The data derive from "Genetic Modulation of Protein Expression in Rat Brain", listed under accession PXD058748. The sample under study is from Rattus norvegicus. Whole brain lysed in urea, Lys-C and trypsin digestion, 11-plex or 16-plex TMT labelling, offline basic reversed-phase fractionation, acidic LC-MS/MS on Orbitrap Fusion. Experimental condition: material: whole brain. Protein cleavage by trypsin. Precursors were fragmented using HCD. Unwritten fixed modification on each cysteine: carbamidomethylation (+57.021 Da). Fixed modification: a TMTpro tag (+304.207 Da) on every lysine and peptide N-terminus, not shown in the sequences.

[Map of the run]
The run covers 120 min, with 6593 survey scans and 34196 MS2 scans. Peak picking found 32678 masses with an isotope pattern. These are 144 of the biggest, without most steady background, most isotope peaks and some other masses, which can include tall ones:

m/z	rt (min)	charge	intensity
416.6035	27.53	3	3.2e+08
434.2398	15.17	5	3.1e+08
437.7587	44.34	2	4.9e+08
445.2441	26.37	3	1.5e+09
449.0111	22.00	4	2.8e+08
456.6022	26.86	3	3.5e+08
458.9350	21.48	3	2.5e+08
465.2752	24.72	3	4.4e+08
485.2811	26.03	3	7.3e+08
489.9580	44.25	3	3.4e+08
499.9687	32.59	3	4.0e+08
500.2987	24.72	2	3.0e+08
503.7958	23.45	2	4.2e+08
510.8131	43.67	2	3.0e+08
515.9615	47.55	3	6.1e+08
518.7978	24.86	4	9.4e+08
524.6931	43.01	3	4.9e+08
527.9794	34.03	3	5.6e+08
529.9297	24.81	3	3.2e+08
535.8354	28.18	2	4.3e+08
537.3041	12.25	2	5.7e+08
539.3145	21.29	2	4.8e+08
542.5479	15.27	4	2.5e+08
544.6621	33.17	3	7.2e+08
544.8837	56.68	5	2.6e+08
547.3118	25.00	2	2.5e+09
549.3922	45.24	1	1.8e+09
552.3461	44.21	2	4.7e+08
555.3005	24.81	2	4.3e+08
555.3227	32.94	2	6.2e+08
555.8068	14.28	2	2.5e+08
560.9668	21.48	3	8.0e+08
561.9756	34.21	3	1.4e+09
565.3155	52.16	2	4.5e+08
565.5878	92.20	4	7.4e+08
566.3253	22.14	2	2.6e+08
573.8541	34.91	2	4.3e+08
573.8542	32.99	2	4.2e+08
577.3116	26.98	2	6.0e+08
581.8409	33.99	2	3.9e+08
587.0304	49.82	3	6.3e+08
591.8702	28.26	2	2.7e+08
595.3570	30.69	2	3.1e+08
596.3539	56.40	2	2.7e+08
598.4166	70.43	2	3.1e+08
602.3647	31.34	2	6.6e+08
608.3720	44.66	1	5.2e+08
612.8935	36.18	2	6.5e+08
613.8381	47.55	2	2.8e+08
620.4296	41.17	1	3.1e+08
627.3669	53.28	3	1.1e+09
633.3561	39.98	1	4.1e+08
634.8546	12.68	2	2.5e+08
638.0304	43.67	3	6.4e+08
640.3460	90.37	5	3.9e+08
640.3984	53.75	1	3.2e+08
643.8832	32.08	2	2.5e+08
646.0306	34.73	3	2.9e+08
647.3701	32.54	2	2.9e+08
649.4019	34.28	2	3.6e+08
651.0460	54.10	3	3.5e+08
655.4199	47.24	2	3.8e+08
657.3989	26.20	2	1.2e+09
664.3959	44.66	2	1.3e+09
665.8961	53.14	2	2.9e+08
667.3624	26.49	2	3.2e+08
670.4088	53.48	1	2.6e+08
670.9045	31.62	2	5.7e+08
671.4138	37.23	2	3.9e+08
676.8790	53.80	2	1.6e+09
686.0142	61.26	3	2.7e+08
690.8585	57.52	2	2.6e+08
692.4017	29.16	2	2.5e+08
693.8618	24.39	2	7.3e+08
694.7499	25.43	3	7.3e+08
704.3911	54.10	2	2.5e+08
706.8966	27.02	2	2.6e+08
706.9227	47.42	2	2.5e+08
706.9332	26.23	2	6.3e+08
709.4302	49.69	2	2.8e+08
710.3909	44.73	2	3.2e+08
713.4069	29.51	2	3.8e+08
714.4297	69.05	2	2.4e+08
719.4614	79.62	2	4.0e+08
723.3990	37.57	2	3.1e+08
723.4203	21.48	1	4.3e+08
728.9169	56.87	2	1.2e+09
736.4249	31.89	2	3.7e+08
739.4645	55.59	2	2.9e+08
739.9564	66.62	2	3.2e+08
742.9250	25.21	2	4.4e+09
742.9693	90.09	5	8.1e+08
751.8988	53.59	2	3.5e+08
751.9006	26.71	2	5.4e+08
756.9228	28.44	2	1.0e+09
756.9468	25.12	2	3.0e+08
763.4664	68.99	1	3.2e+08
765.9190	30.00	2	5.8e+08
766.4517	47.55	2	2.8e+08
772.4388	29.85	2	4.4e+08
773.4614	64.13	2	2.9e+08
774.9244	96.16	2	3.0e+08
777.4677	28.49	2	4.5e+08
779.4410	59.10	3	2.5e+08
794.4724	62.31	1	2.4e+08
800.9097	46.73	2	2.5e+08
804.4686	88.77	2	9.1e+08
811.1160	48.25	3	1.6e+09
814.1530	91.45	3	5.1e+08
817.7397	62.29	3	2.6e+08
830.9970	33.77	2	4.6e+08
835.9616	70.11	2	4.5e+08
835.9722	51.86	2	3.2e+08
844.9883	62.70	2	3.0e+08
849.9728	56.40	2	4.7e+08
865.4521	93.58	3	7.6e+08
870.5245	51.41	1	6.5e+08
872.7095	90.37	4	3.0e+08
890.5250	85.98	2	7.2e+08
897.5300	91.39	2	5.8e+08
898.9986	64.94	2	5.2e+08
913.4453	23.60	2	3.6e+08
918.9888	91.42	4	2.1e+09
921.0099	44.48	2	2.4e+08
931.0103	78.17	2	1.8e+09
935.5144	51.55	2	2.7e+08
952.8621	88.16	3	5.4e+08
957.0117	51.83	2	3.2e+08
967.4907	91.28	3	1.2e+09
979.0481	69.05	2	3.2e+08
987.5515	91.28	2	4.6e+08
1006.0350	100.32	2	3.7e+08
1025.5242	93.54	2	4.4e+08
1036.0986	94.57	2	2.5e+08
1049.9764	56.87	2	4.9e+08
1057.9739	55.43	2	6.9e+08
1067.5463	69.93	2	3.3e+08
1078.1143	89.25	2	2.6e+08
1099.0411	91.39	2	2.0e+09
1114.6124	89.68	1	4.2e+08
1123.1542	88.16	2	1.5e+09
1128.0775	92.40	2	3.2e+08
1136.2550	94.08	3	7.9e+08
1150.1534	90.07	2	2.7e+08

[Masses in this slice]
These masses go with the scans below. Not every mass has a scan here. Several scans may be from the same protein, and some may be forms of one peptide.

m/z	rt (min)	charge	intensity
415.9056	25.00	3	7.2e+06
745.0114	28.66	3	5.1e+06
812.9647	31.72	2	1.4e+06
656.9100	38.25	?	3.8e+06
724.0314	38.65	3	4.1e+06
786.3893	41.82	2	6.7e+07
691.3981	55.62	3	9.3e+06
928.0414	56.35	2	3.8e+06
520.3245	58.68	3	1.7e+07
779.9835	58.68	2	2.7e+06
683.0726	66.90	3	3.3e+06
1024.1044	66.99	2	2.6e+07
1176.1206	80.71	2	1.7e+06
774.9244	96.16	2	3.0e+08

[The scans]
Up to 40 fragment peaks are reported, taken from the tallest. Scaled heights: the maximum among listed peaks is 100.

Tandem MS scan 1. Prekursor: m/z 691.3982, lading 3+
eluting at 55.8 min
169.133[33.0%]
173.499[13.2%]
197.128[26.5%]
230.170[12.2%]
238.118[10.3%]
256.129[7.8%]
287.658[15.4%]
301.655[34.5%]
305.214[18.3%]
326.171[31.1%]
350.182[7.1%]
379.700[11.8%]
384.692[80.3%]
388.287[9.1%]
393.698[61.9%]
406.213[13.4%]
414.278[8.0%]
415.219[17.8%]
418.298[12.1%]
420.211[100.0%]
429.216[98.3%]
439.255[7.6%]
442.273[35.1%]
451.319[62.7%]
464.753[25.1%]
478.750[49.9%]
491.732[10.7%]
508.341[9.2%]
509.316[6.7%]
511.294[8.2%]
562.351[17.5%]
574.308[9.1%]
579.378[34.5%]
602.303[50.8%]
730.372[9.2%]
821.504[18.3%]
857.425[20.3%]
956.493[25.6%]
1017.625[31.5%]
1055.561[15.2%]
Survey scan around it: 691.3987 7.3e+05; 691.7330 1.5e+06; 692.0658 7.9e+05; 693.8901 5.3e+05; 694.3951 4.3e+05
Matched peaks: 451.319 y1 +K | 579.378 y2 +Q | 821.504 y4 +EL | 1017.625 y6 +PV | 509.316 y6 2+ | 442.273 b1 +H | 602.303 b2 +C | 301.655 b2 2+ | 350.182 b3 2+ +P | 393.698 b4 2+ +S | 857.425 b5 +A | 429.216 b5 2+ | 956.493 b6 +V | 478.750 b6 2+ | 1055.561 b7 +V | 562.351 y2-NH3 | 384.692 b4-H2O 2+ | 420.211 b5-H2O 2+ | 414.278 a1 | 574.308 a2 | 169.133 internal VP-CO | 197.128 internal VP | 238.118 internal PSA-H2O | 256.129 internal PSA | 326.171 internal PVE | 439.255 internal PVEL | 305.214 cleaved tag
Best match: HCPSAVVPVELQK, high
Source protein: Family with sequence similarity 120 member A (Fam120a, D4AB03)

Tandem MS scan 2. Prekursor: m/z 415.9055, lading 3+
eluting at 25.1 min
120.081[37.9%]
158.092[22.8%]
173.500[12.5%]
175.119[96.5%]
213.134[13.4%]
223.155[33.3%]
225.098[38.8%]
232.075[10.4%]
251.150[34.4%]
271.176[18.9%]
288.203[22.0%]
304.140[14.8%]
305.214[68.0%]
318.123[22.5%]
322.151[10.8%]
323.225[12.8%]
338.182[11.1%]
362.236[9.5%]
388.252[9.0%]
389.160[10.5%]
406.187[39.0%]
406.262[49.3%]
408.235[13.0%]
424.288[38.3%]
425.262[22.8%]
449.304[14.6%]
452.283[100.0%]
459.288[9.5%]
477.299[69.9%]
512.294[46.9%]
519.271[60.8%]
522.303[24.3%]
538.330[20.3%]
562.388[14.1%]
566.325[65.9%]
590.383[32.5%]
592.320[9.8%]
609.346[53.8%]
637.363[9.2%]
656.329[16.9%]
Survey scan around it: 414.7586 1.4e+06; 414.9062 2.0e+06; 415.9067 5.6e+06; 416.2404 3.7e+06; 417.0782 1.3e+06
Matched peaks: 175.119 y1 +R | 406.187 y3 +AC | 519.271 y4 +L | 656.329 y5 +H | 406.262 b1 +T | 477.299 b2 +A | 590.383 b3 +L | 158.092 y1-NH3 | 318.123 y2-NH3 | 389.160 y3-NH3 | 459.288 b2-H2O | 449.304 a2 | 562.388 a3 | 305.214 cleaved tag
Best match: TALHLACR, high
Source protein: ArfGAP with GTPase domain, ankyrin repeat and PH domain 1 (Agap1, A0A8I6AWZ3)

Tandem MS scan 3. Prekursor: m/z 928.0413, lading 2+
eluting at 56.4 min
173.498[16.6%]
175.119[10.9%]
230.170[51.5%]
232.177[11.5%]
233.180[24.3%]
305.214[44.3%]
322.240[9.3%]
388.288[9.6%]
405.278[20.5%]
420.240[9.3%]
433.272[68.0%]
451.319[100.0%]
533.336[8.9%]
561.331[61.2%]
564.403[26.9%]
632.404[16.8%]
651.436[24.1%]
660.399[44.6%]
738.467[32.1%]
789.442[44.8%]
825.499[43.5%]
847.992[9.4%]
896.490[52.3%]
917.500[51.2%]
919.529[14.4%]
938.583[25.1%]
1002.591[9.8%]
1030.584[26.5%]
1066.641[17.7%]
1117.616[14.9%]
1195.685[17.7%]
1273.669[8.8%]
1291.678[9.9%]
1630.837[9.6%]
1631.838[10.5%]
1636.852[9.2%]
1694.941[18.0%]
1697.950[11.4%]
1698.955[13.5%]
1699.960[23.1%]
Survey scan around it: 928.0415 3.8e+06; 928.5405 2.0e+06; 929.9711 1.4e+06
Matched peaks: 451.319 y1 +K | 564.403 y2 +L | 651.436 y3 +S | 738.467 y4 +S | 825.499 y5 +S | 938.583 y6 +L | 1066.641 y7 +Q | 1195.685 y8 +E | 433.272 b1 +Q | 561.331 b2 +Q | 660.399 b3 +V | 789.442 b4 +E | 917.500 b5 +Q | 1030.584 b6 +L | 1117.616 b7 +S | 1291.678 b9 +SS | 1273.669 b9-H2O | 405.278 a1 | 533.336 a2 | 632.404 a3 | 1002.591 a6 | 919.529 precursor-NH3 2+ | 305.214 cleaved tag
Best match: QQVEQLSSSLK, high
Source protein: Nuclear mitotic apparatus protein 1 (Numa1, F1LW91)

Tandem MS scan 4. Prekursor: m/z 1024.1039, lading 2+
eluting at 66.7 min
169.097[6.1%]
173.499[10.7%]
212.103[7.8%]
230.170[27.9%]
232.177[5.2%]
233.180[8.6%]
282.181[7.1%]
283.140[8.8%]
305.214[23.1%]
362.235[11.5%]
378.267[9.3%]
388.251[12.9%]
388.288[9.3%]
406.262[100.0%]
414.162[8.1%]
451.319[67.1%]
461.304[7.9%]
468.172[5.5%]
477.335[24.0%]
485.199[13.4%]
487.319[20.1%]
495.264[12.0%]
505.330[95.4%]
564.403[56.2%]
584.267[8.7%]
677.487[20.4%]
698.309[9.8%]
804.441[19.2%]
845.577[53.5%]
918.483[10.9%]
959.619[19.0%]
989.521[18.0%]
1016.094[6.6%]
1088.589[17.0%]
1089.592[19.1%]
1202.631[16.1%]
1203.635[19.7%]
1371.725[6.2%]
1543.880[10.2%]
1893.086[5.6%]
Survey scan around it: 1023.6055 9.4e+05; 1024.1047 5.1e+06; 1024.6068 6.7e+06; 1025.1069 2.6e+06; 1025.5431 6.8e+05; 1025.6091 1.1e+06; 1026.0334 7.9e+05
Matched peaks: 451.319 y1 +K | 564.403 y2 +L | 677.487 y3 +I | 845.577 y5 +PA | 959.619 y6 +N | 406.262 b1 +T | 505.330 b2 +V | 804.441 b5 +PSD | 918.483 b6 +N | 989.521 b7 +A | 1088.589 b8 +V | 1202.631 b9 +N | 487.319 b2-H2O | 378.267 a1 | 477.335 a2 | 169.097 internal PA | 212.103 internal NP | 282.181 internal PAI | 283.140 internal NPA | 414.162 internal PSDN | 485.199 internal PSDNA | 584.267 internal PSDNAV | 305.214 cleaved tag | 1089.592 b8 isotope | 1203.635 b9 isotope
Best match: TVPSDNAVNPAILK, high
Source protein: Gamma-aminobutyric acid type B receptor subunit 2 (Gabbr2, O88871)

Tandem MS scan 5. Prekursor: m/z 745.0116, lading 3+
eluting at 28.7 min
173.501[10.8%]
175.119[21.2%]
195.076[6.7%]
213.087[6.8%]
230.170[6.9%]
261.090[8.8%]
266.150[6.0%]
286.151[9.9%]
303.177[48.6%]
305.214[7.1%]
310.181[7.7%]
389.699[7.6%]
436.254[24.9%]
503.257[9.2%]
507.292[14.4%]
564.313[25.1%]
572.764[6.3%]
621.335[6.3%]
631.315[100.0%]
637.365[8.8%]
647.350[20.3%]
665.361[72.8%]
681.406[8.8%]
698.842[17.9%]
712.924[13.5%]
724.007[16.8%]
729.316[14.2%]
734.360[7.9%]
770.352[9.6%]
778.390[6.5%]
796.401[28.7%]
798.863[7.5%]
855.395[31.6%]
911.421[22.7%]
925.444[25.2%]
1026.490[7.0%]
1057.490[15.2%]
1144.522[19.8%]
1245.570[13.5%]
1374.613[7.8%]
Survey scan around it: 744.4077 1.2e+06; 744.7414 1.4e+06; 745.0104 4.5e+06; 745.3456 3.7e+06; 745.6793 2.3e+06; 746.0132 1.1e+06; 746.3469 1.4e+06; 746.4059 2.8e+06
Matched peaks: 175.119 y1 +R | 303.177 y2 +Q | 503.257 y4 +AE | 631.315 y6 +GA | 436.254 b1 +M | 507.292 b2 +A | 564.313 b3 +G | 665.361 b4 +T | 796.401 b5 +M | 925.444 b6 +E | 1026.490 b7 +T | 286.151 y2-NH3 | 647.350 b4-H2O | 778.390 b5-H2O | 637.365 a4 | 261.090 internal ME | 305.214 cleaved tag
Best match: MAGTMETSEM[+15.9949]VNGAAEQR, high
Source protein: Spectrin beta chain (Sptbn1, A6JQC5)

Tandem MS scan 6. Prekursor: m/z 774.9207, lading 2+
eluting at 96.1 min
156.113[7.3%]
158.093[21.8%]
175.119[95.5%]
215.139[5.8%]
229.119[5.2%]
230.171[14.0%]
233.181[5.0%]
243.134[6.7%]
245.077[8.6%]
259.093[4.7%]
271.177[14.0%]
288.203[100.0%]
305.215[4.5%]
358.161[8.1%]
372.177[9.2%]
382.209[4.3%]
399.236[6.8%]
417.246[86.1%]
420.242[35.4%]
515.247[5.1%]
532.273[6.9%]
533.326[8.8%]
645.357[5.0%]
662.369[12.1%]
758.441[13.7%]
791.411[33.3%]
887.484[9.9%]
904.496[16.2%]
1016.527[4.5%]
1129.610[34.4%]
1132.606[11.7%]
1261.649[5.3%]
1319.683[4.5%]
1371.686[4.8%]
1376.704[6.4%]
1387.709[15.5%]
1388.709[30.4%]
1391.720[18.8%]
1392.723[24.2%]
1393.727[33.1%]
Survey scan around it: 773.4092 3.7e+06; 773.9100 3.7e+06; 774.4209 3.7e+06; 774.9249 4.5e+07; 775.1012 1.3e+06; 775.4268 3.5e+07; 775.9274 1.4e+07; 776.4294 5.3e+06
Matched peaks: 175.119 y1 +R | 288.203 y2 +L | 417.246 y3 +E | 532.273 y4 +D | 645.357 y5 +I | 758.441 y6 +I | 887.484 y7 +E | 1016.527 y8 +E | 1129.610 y9 +I | 420.242 b1 +D | 533.326 b2 +I | 662.369 b3 +E | 791.411 b4 +E | 904.496 b5 +I | 1132.606 b7 +ID | 1261.649 b8 +E | 158.093 y1-NH3 | 271.177 y2-NH3 | 399.236 y3-H2O | 515.247 y4-NH3 | 215.139 internal IE-CO | 229.119 internal ID | 243.134 internal IE | 245.077 internal DE | 259.093 internal EE | 358.161 internal IDE | 372.177 internal IEE | 305.215 cleaved tag
Best match: DIEEIIDELR, fairly high
Source protein: NADH dehydrogenase [ubiquinone] flavoprotein 2, mitochondrial (Ndufv2, P19234)

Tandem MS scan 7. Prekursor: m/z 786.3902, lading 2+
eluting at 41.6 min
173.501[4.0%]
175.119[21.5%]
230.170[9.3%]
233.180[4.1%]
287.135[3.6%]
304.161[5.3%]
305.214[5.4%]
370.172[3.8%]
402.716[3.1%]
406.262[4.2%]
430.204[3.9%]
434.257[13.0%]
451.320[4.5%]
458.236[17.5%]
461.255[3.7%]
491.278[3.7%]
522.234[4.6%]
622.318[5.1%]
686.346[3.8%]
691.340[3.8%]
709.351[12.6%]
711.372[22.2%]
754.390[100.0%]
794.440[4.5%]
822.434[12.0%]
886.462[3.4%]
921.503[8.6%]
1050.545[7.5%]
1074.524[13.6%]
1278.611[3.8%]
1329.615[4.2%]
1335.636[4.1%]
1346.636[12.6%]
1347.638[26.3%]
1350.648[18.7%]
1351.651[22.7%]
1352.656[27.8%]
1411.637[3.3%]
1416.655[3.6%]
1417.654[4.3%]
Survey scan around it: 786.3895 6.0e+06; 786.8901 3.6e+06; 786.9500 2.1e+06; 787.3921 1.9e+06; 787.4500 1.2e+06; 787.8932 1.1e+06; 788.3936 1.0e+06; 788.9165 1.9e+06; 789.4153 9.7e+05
Matched peaks: 175.119 y1 +R | 304.161 y2 +E | 522.234 y4 +AM[+15.9949] | 434.257 b1 +E | 491.278 b2 +G | 622.318 b3 +M | 709.351 b4 +S | 822.434 b5 +I | 921.503 b6 +V | 1050.545 b7 +E | 287.135 y2-NH3 | 458.236 y4-CH4SO | 686.346 y6-CH4SO | 886.462 y8-CH4SO | 1074.524 y10-CH4SO | 691.340 b4-H2O | 406.262 a1 | 794.440 a5 | 754.390 precursor-CH4SO 2+ | 305.214 cleaved tag
Best match: EGMSIVEAM[+15.9949]ER, high
Source protein: Peptidyl-prolyl cis-trans isomerase A (Ppia, P10111)

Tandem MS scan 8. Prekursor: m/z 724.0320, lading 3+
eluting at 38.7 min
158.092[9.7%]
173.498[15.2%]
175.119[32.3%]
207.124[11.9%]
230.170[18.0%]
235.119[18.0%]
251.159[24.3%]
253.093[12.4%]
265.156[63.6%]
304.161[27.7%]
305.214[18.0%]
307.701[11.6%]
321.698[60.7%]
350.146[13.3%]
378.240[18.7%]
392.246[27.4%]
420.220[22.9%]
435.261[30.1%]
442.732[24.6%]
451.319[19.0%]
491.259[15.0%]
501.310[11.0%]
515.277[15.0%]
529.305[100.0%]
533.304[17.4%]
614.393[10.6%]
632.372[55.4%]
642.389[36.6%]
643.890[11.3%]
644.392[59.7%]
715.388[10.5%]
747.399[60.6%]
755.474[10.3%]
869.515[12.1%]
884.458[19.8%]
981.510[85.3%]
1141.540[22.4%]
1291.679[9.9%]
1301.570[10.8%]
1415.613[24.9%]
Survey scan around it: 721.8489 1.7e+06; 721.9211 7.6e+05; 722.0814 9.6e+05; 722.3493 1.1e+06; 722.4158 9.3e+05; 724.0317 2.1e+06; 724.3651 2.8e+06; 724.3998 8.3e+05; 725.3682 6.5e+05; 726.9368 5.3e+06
Matched peaks: 175.119 y1 +R | 420.220 y4 +SGT | 533.304 y5 +L | 632.372 y6 +V | 747.399 y7 +D | 884.458 y8 +H | 442.732 y8 2+ | 981.510 y9 +P | 491.259 y9 2+ | 1141.540 y10 +C | 1301.570 y11 +C | 1415.613 y12 +N | 392.246 b1 +S | 529.305 b2 +H | 265.156 b2 2+ | 642.389 b3 +L | 321.698 b3 2+ | 755.474 b4 +L | 378.240 b4 2+ | 869.515 b5 +N | 435.261 b5 2+ | 515.277 b6 2+ +C | 158.092 y1-NH3 | 501.310 a2 | 614.393 a3 | 207.124 internal PH-CO | 235.119 internal PH | 253.093 internal HD | 350.146 internal PHD | 305.214 cleaved tag
Best match: SHLLNCCPHDVLSGTR, high
Source protein: RNA-binding protein Luc7-like (Luc7l2, B2RYP6)

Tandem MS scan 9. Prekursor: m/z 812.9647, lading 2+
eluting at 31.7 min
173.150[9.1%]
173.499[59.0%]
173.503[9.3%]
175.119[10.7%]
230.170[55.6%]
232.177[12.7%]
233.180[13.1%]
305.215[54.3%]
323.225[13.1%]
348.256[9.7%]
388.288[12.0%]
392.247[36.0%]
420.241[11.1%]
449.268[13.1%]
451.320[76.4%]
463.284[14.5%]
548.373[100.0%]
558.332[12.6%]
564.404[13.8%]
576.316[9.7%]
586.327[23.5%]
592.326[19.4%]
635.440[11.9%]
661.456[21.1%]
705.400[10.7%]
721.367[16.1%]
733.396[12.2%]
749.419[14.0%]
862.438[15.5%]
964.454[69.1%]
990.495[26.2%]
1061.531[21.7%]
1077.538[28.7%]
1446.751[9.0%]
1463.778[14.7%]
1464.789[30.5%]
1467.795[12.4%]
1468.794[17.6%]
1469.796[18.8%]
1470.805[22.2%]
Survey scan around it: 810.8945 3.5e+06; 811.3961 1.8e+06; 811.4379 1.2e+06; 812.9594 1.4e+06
Matched peaks: 451.320 y1 +K | 564.404 y2 +I | 635.440 y3 +A | 392.247 b1 +S | 449.268 b2 +G | 586.327 b3 +H | 733.396 b4 +F | 862.438 b5 +E | 990.495 b6 +Q | 1061.531 b7 +A | 558.332 a3 | 705.400 a4 | 305.215 cleaved tag
Best match: SGHFEQAIK, high
Source protein: Spectrin beta chain (Sptbn1, A6JQC5)

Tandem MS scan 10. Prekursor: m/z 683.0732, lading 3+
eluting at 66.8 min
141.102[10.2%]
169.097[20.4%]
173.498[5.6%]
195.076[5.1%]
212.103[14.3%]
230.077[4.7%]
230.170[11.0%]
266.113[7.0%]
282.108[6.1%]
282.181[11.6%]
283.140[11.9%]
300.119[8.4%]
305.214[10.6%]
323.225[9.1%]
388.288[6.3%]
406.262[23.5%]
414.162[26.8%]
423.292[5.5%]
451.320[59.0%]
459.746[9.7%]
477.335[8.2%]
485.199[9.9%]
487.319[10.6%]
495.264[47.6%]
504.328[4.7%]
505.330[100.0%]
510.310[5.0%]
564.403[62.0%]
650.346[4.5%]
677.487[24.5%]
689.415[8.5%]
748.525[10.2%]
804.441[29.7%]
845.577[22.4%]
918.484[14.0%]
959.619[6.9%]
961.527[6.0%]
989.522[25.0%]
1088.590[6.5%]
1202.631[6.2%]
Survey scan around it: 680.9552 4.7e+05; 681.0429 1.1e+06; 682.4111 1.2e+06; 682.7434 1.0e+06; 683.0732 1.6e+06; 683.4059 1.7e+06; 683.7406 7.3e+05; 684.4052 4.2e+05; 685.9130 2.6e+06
Same neutral mass as scan 4, at another charge and at about the same time. Shared peaks include that scan's b7, b8, b9, y1, y2, y3, y5 and y6.
Matched peaks: 451.320 y1 +K | 564.403 y2 +L | 677.487 y3 +I | 748.525 y4 +A | 845.577 y5 +P | 423.292 y5 2+ | 959.619 y6 +N | 406.262 b1 +T | 505.330 b2 +V | 689.415 b4 +PS | 804.441 b5 +D | 918.484 b6 +N | 989.522 b7 +A | 1088.590 b8 +V | 1202.631 b9 +N | 487.319 b2-H2O | 477.335 a2 | 961.527 a7 | 141.102 internal PA-CO | 169.097 internal PA | 212.103 internal NP | 230.077 internal DN | 282.108 internal PSD-H2O | 282.181 internal PAI | 283.140 internal NPA | 300.119 internal PSD | 414.162 internal PSDN | 485.199 internal PSDNA | 305.214 cleaved tag
Best match: TVPSDNAVNPAILK, high
Source protein: Gamma-aminobutyric acid type B receptor subunit 2 (Gabbr2, O88871)

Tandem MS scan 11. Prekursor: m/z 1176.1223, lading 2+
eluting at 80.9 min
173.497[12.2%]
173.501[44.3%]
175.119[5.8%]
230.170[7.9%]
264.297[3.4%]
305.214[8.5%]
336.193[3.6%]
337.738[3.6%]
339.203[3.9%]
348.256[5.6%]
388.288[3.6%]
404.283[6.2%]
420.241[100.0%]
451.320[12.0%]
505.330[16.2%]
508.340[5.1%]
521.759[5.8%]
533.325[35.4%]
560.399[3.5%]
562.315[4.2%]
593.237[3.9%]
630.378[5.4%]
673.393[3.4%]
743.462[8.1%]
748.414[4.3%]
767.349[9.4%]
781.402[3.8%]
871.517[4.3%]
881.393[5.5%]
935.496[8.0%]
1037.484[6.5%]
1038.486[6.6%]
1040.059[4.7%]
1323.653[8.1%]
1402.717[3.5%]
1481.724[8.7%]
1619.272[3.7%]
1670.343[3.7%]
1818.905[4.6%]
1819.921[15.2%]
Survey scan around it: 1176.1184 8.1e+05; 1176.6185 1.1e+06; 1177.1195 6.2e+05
Matched peaks: 175.119 y1 +R | 767.349 y6 | 881.393 y7 +N | 1037.484 y9 +GV | 1818.905 y17 | 420.241 b1 +D | 533.325 b2 +I | 630.378 b3 +P | 743.462 b4 +L | 871.517 b5 +Q | 505.330 a2 | 339.203 internal PLQ | 593.237 internal PCTAY | 305.214 cleaved tag | 1038.486 y9 isotope
Best match: DIPLQSAATLGVNPCTAYR, high
Source protein: Enoyl-[acyl-carrier-protein] reductase, mitochondrial (Mecr, Q9Z311)

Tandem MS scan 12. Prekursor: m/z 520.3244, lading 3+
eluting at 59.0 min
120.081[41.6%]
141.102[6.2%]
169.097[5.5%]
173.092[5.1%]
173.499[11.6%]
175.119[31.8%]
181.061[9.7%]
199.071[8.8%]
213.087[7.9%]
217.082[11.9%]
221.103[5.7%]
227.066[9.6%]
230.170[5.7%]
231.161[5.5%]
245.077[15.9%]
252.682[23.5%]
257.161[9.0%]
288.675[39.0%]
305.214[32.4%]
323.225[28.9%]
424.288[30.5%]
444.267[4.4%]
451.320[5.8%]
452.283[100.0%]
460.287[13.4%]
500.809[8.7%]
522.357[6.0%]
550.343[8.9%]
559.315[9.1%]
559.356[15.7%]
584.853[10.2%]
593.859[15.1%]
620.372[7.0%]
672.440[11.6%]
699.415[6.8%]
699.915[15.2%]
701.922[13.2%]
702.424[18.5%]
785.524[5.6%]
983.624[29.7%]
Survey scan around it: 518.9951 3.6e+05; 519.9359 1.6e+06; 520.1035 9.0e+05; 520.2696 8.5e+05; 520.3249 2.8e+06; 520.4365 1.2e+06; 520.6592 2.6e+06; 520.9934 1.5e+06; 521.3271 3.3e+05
Matched peaks: 175.119 y1 +R | 460.287 y4 +SVV | 559.356 y5 +V | 672.440 y6 +L | 785.524 y7 +L | 983.624 y9 +PT | 231.161 b1 2+ +R | 288.675 b2 2+ +D | 444.267 b5 2+ +PTL | 500.809 b6 2+ +L | 550.343 b7 2+ +V | 593.859 b8 2+ +S | 257.161 y2-NH3 | 559.315 b2-NH3 | 584.853 b8-H2O 2+ | 305.214 cleaved tag
Best match: RDPTLLVSVVR, high
Source protein: Exocyst complex component 3 (Exoc3, Q62825)

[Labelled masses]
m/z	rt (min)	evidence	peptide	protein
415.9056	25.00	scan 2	TALHLACR	Agap1
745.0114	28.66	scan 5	MAGTMETSEM[+15.9949]VNGAAEQR	Sptbn1
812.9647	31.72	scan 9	SGHFEQAIK	Sptbn1
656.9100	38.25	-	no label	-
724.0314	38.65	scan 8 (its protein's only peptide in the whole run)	SHLLNCCPHDVLSGTR	Luc7l2 (rests on one peptide)
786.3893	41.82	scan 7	EGMSIVEAM[+15.9949]ER	Ppia
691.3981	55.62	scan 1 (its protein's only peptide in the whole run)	HCPSAVVPVELQK	Fam120a (rests on one peptide)
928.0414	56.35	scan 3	QQVEQLSSSLK	Numa1
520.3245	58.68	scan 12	RDPTLLVSVVR	Exoc3
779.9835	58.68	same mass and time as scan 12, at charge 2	RDPTLLVSVVR	Exoc3
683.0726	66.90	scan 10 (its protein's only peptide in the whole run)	TVPSDNAVNPAILK	Gabbr2 (rests on one peptide)
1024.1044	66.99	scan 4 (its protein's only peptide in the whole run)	TVPSDNAVNPAILK	Gabbr2 (rests on one peptide)
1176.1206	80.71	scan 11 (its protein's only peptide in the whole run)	DIPLQSAATLGVNPCTAYR	Mecr (rests on one peptide)
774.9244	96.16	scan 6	DIEEIIDELR	Ndufv2

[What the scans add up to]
- Scans 5 and 9: 2 peptides of Spectrin beta chain (Sptbn1, A6JQC5). These scans cover residues 691-699 and 2140-2157 of its 2363 residues.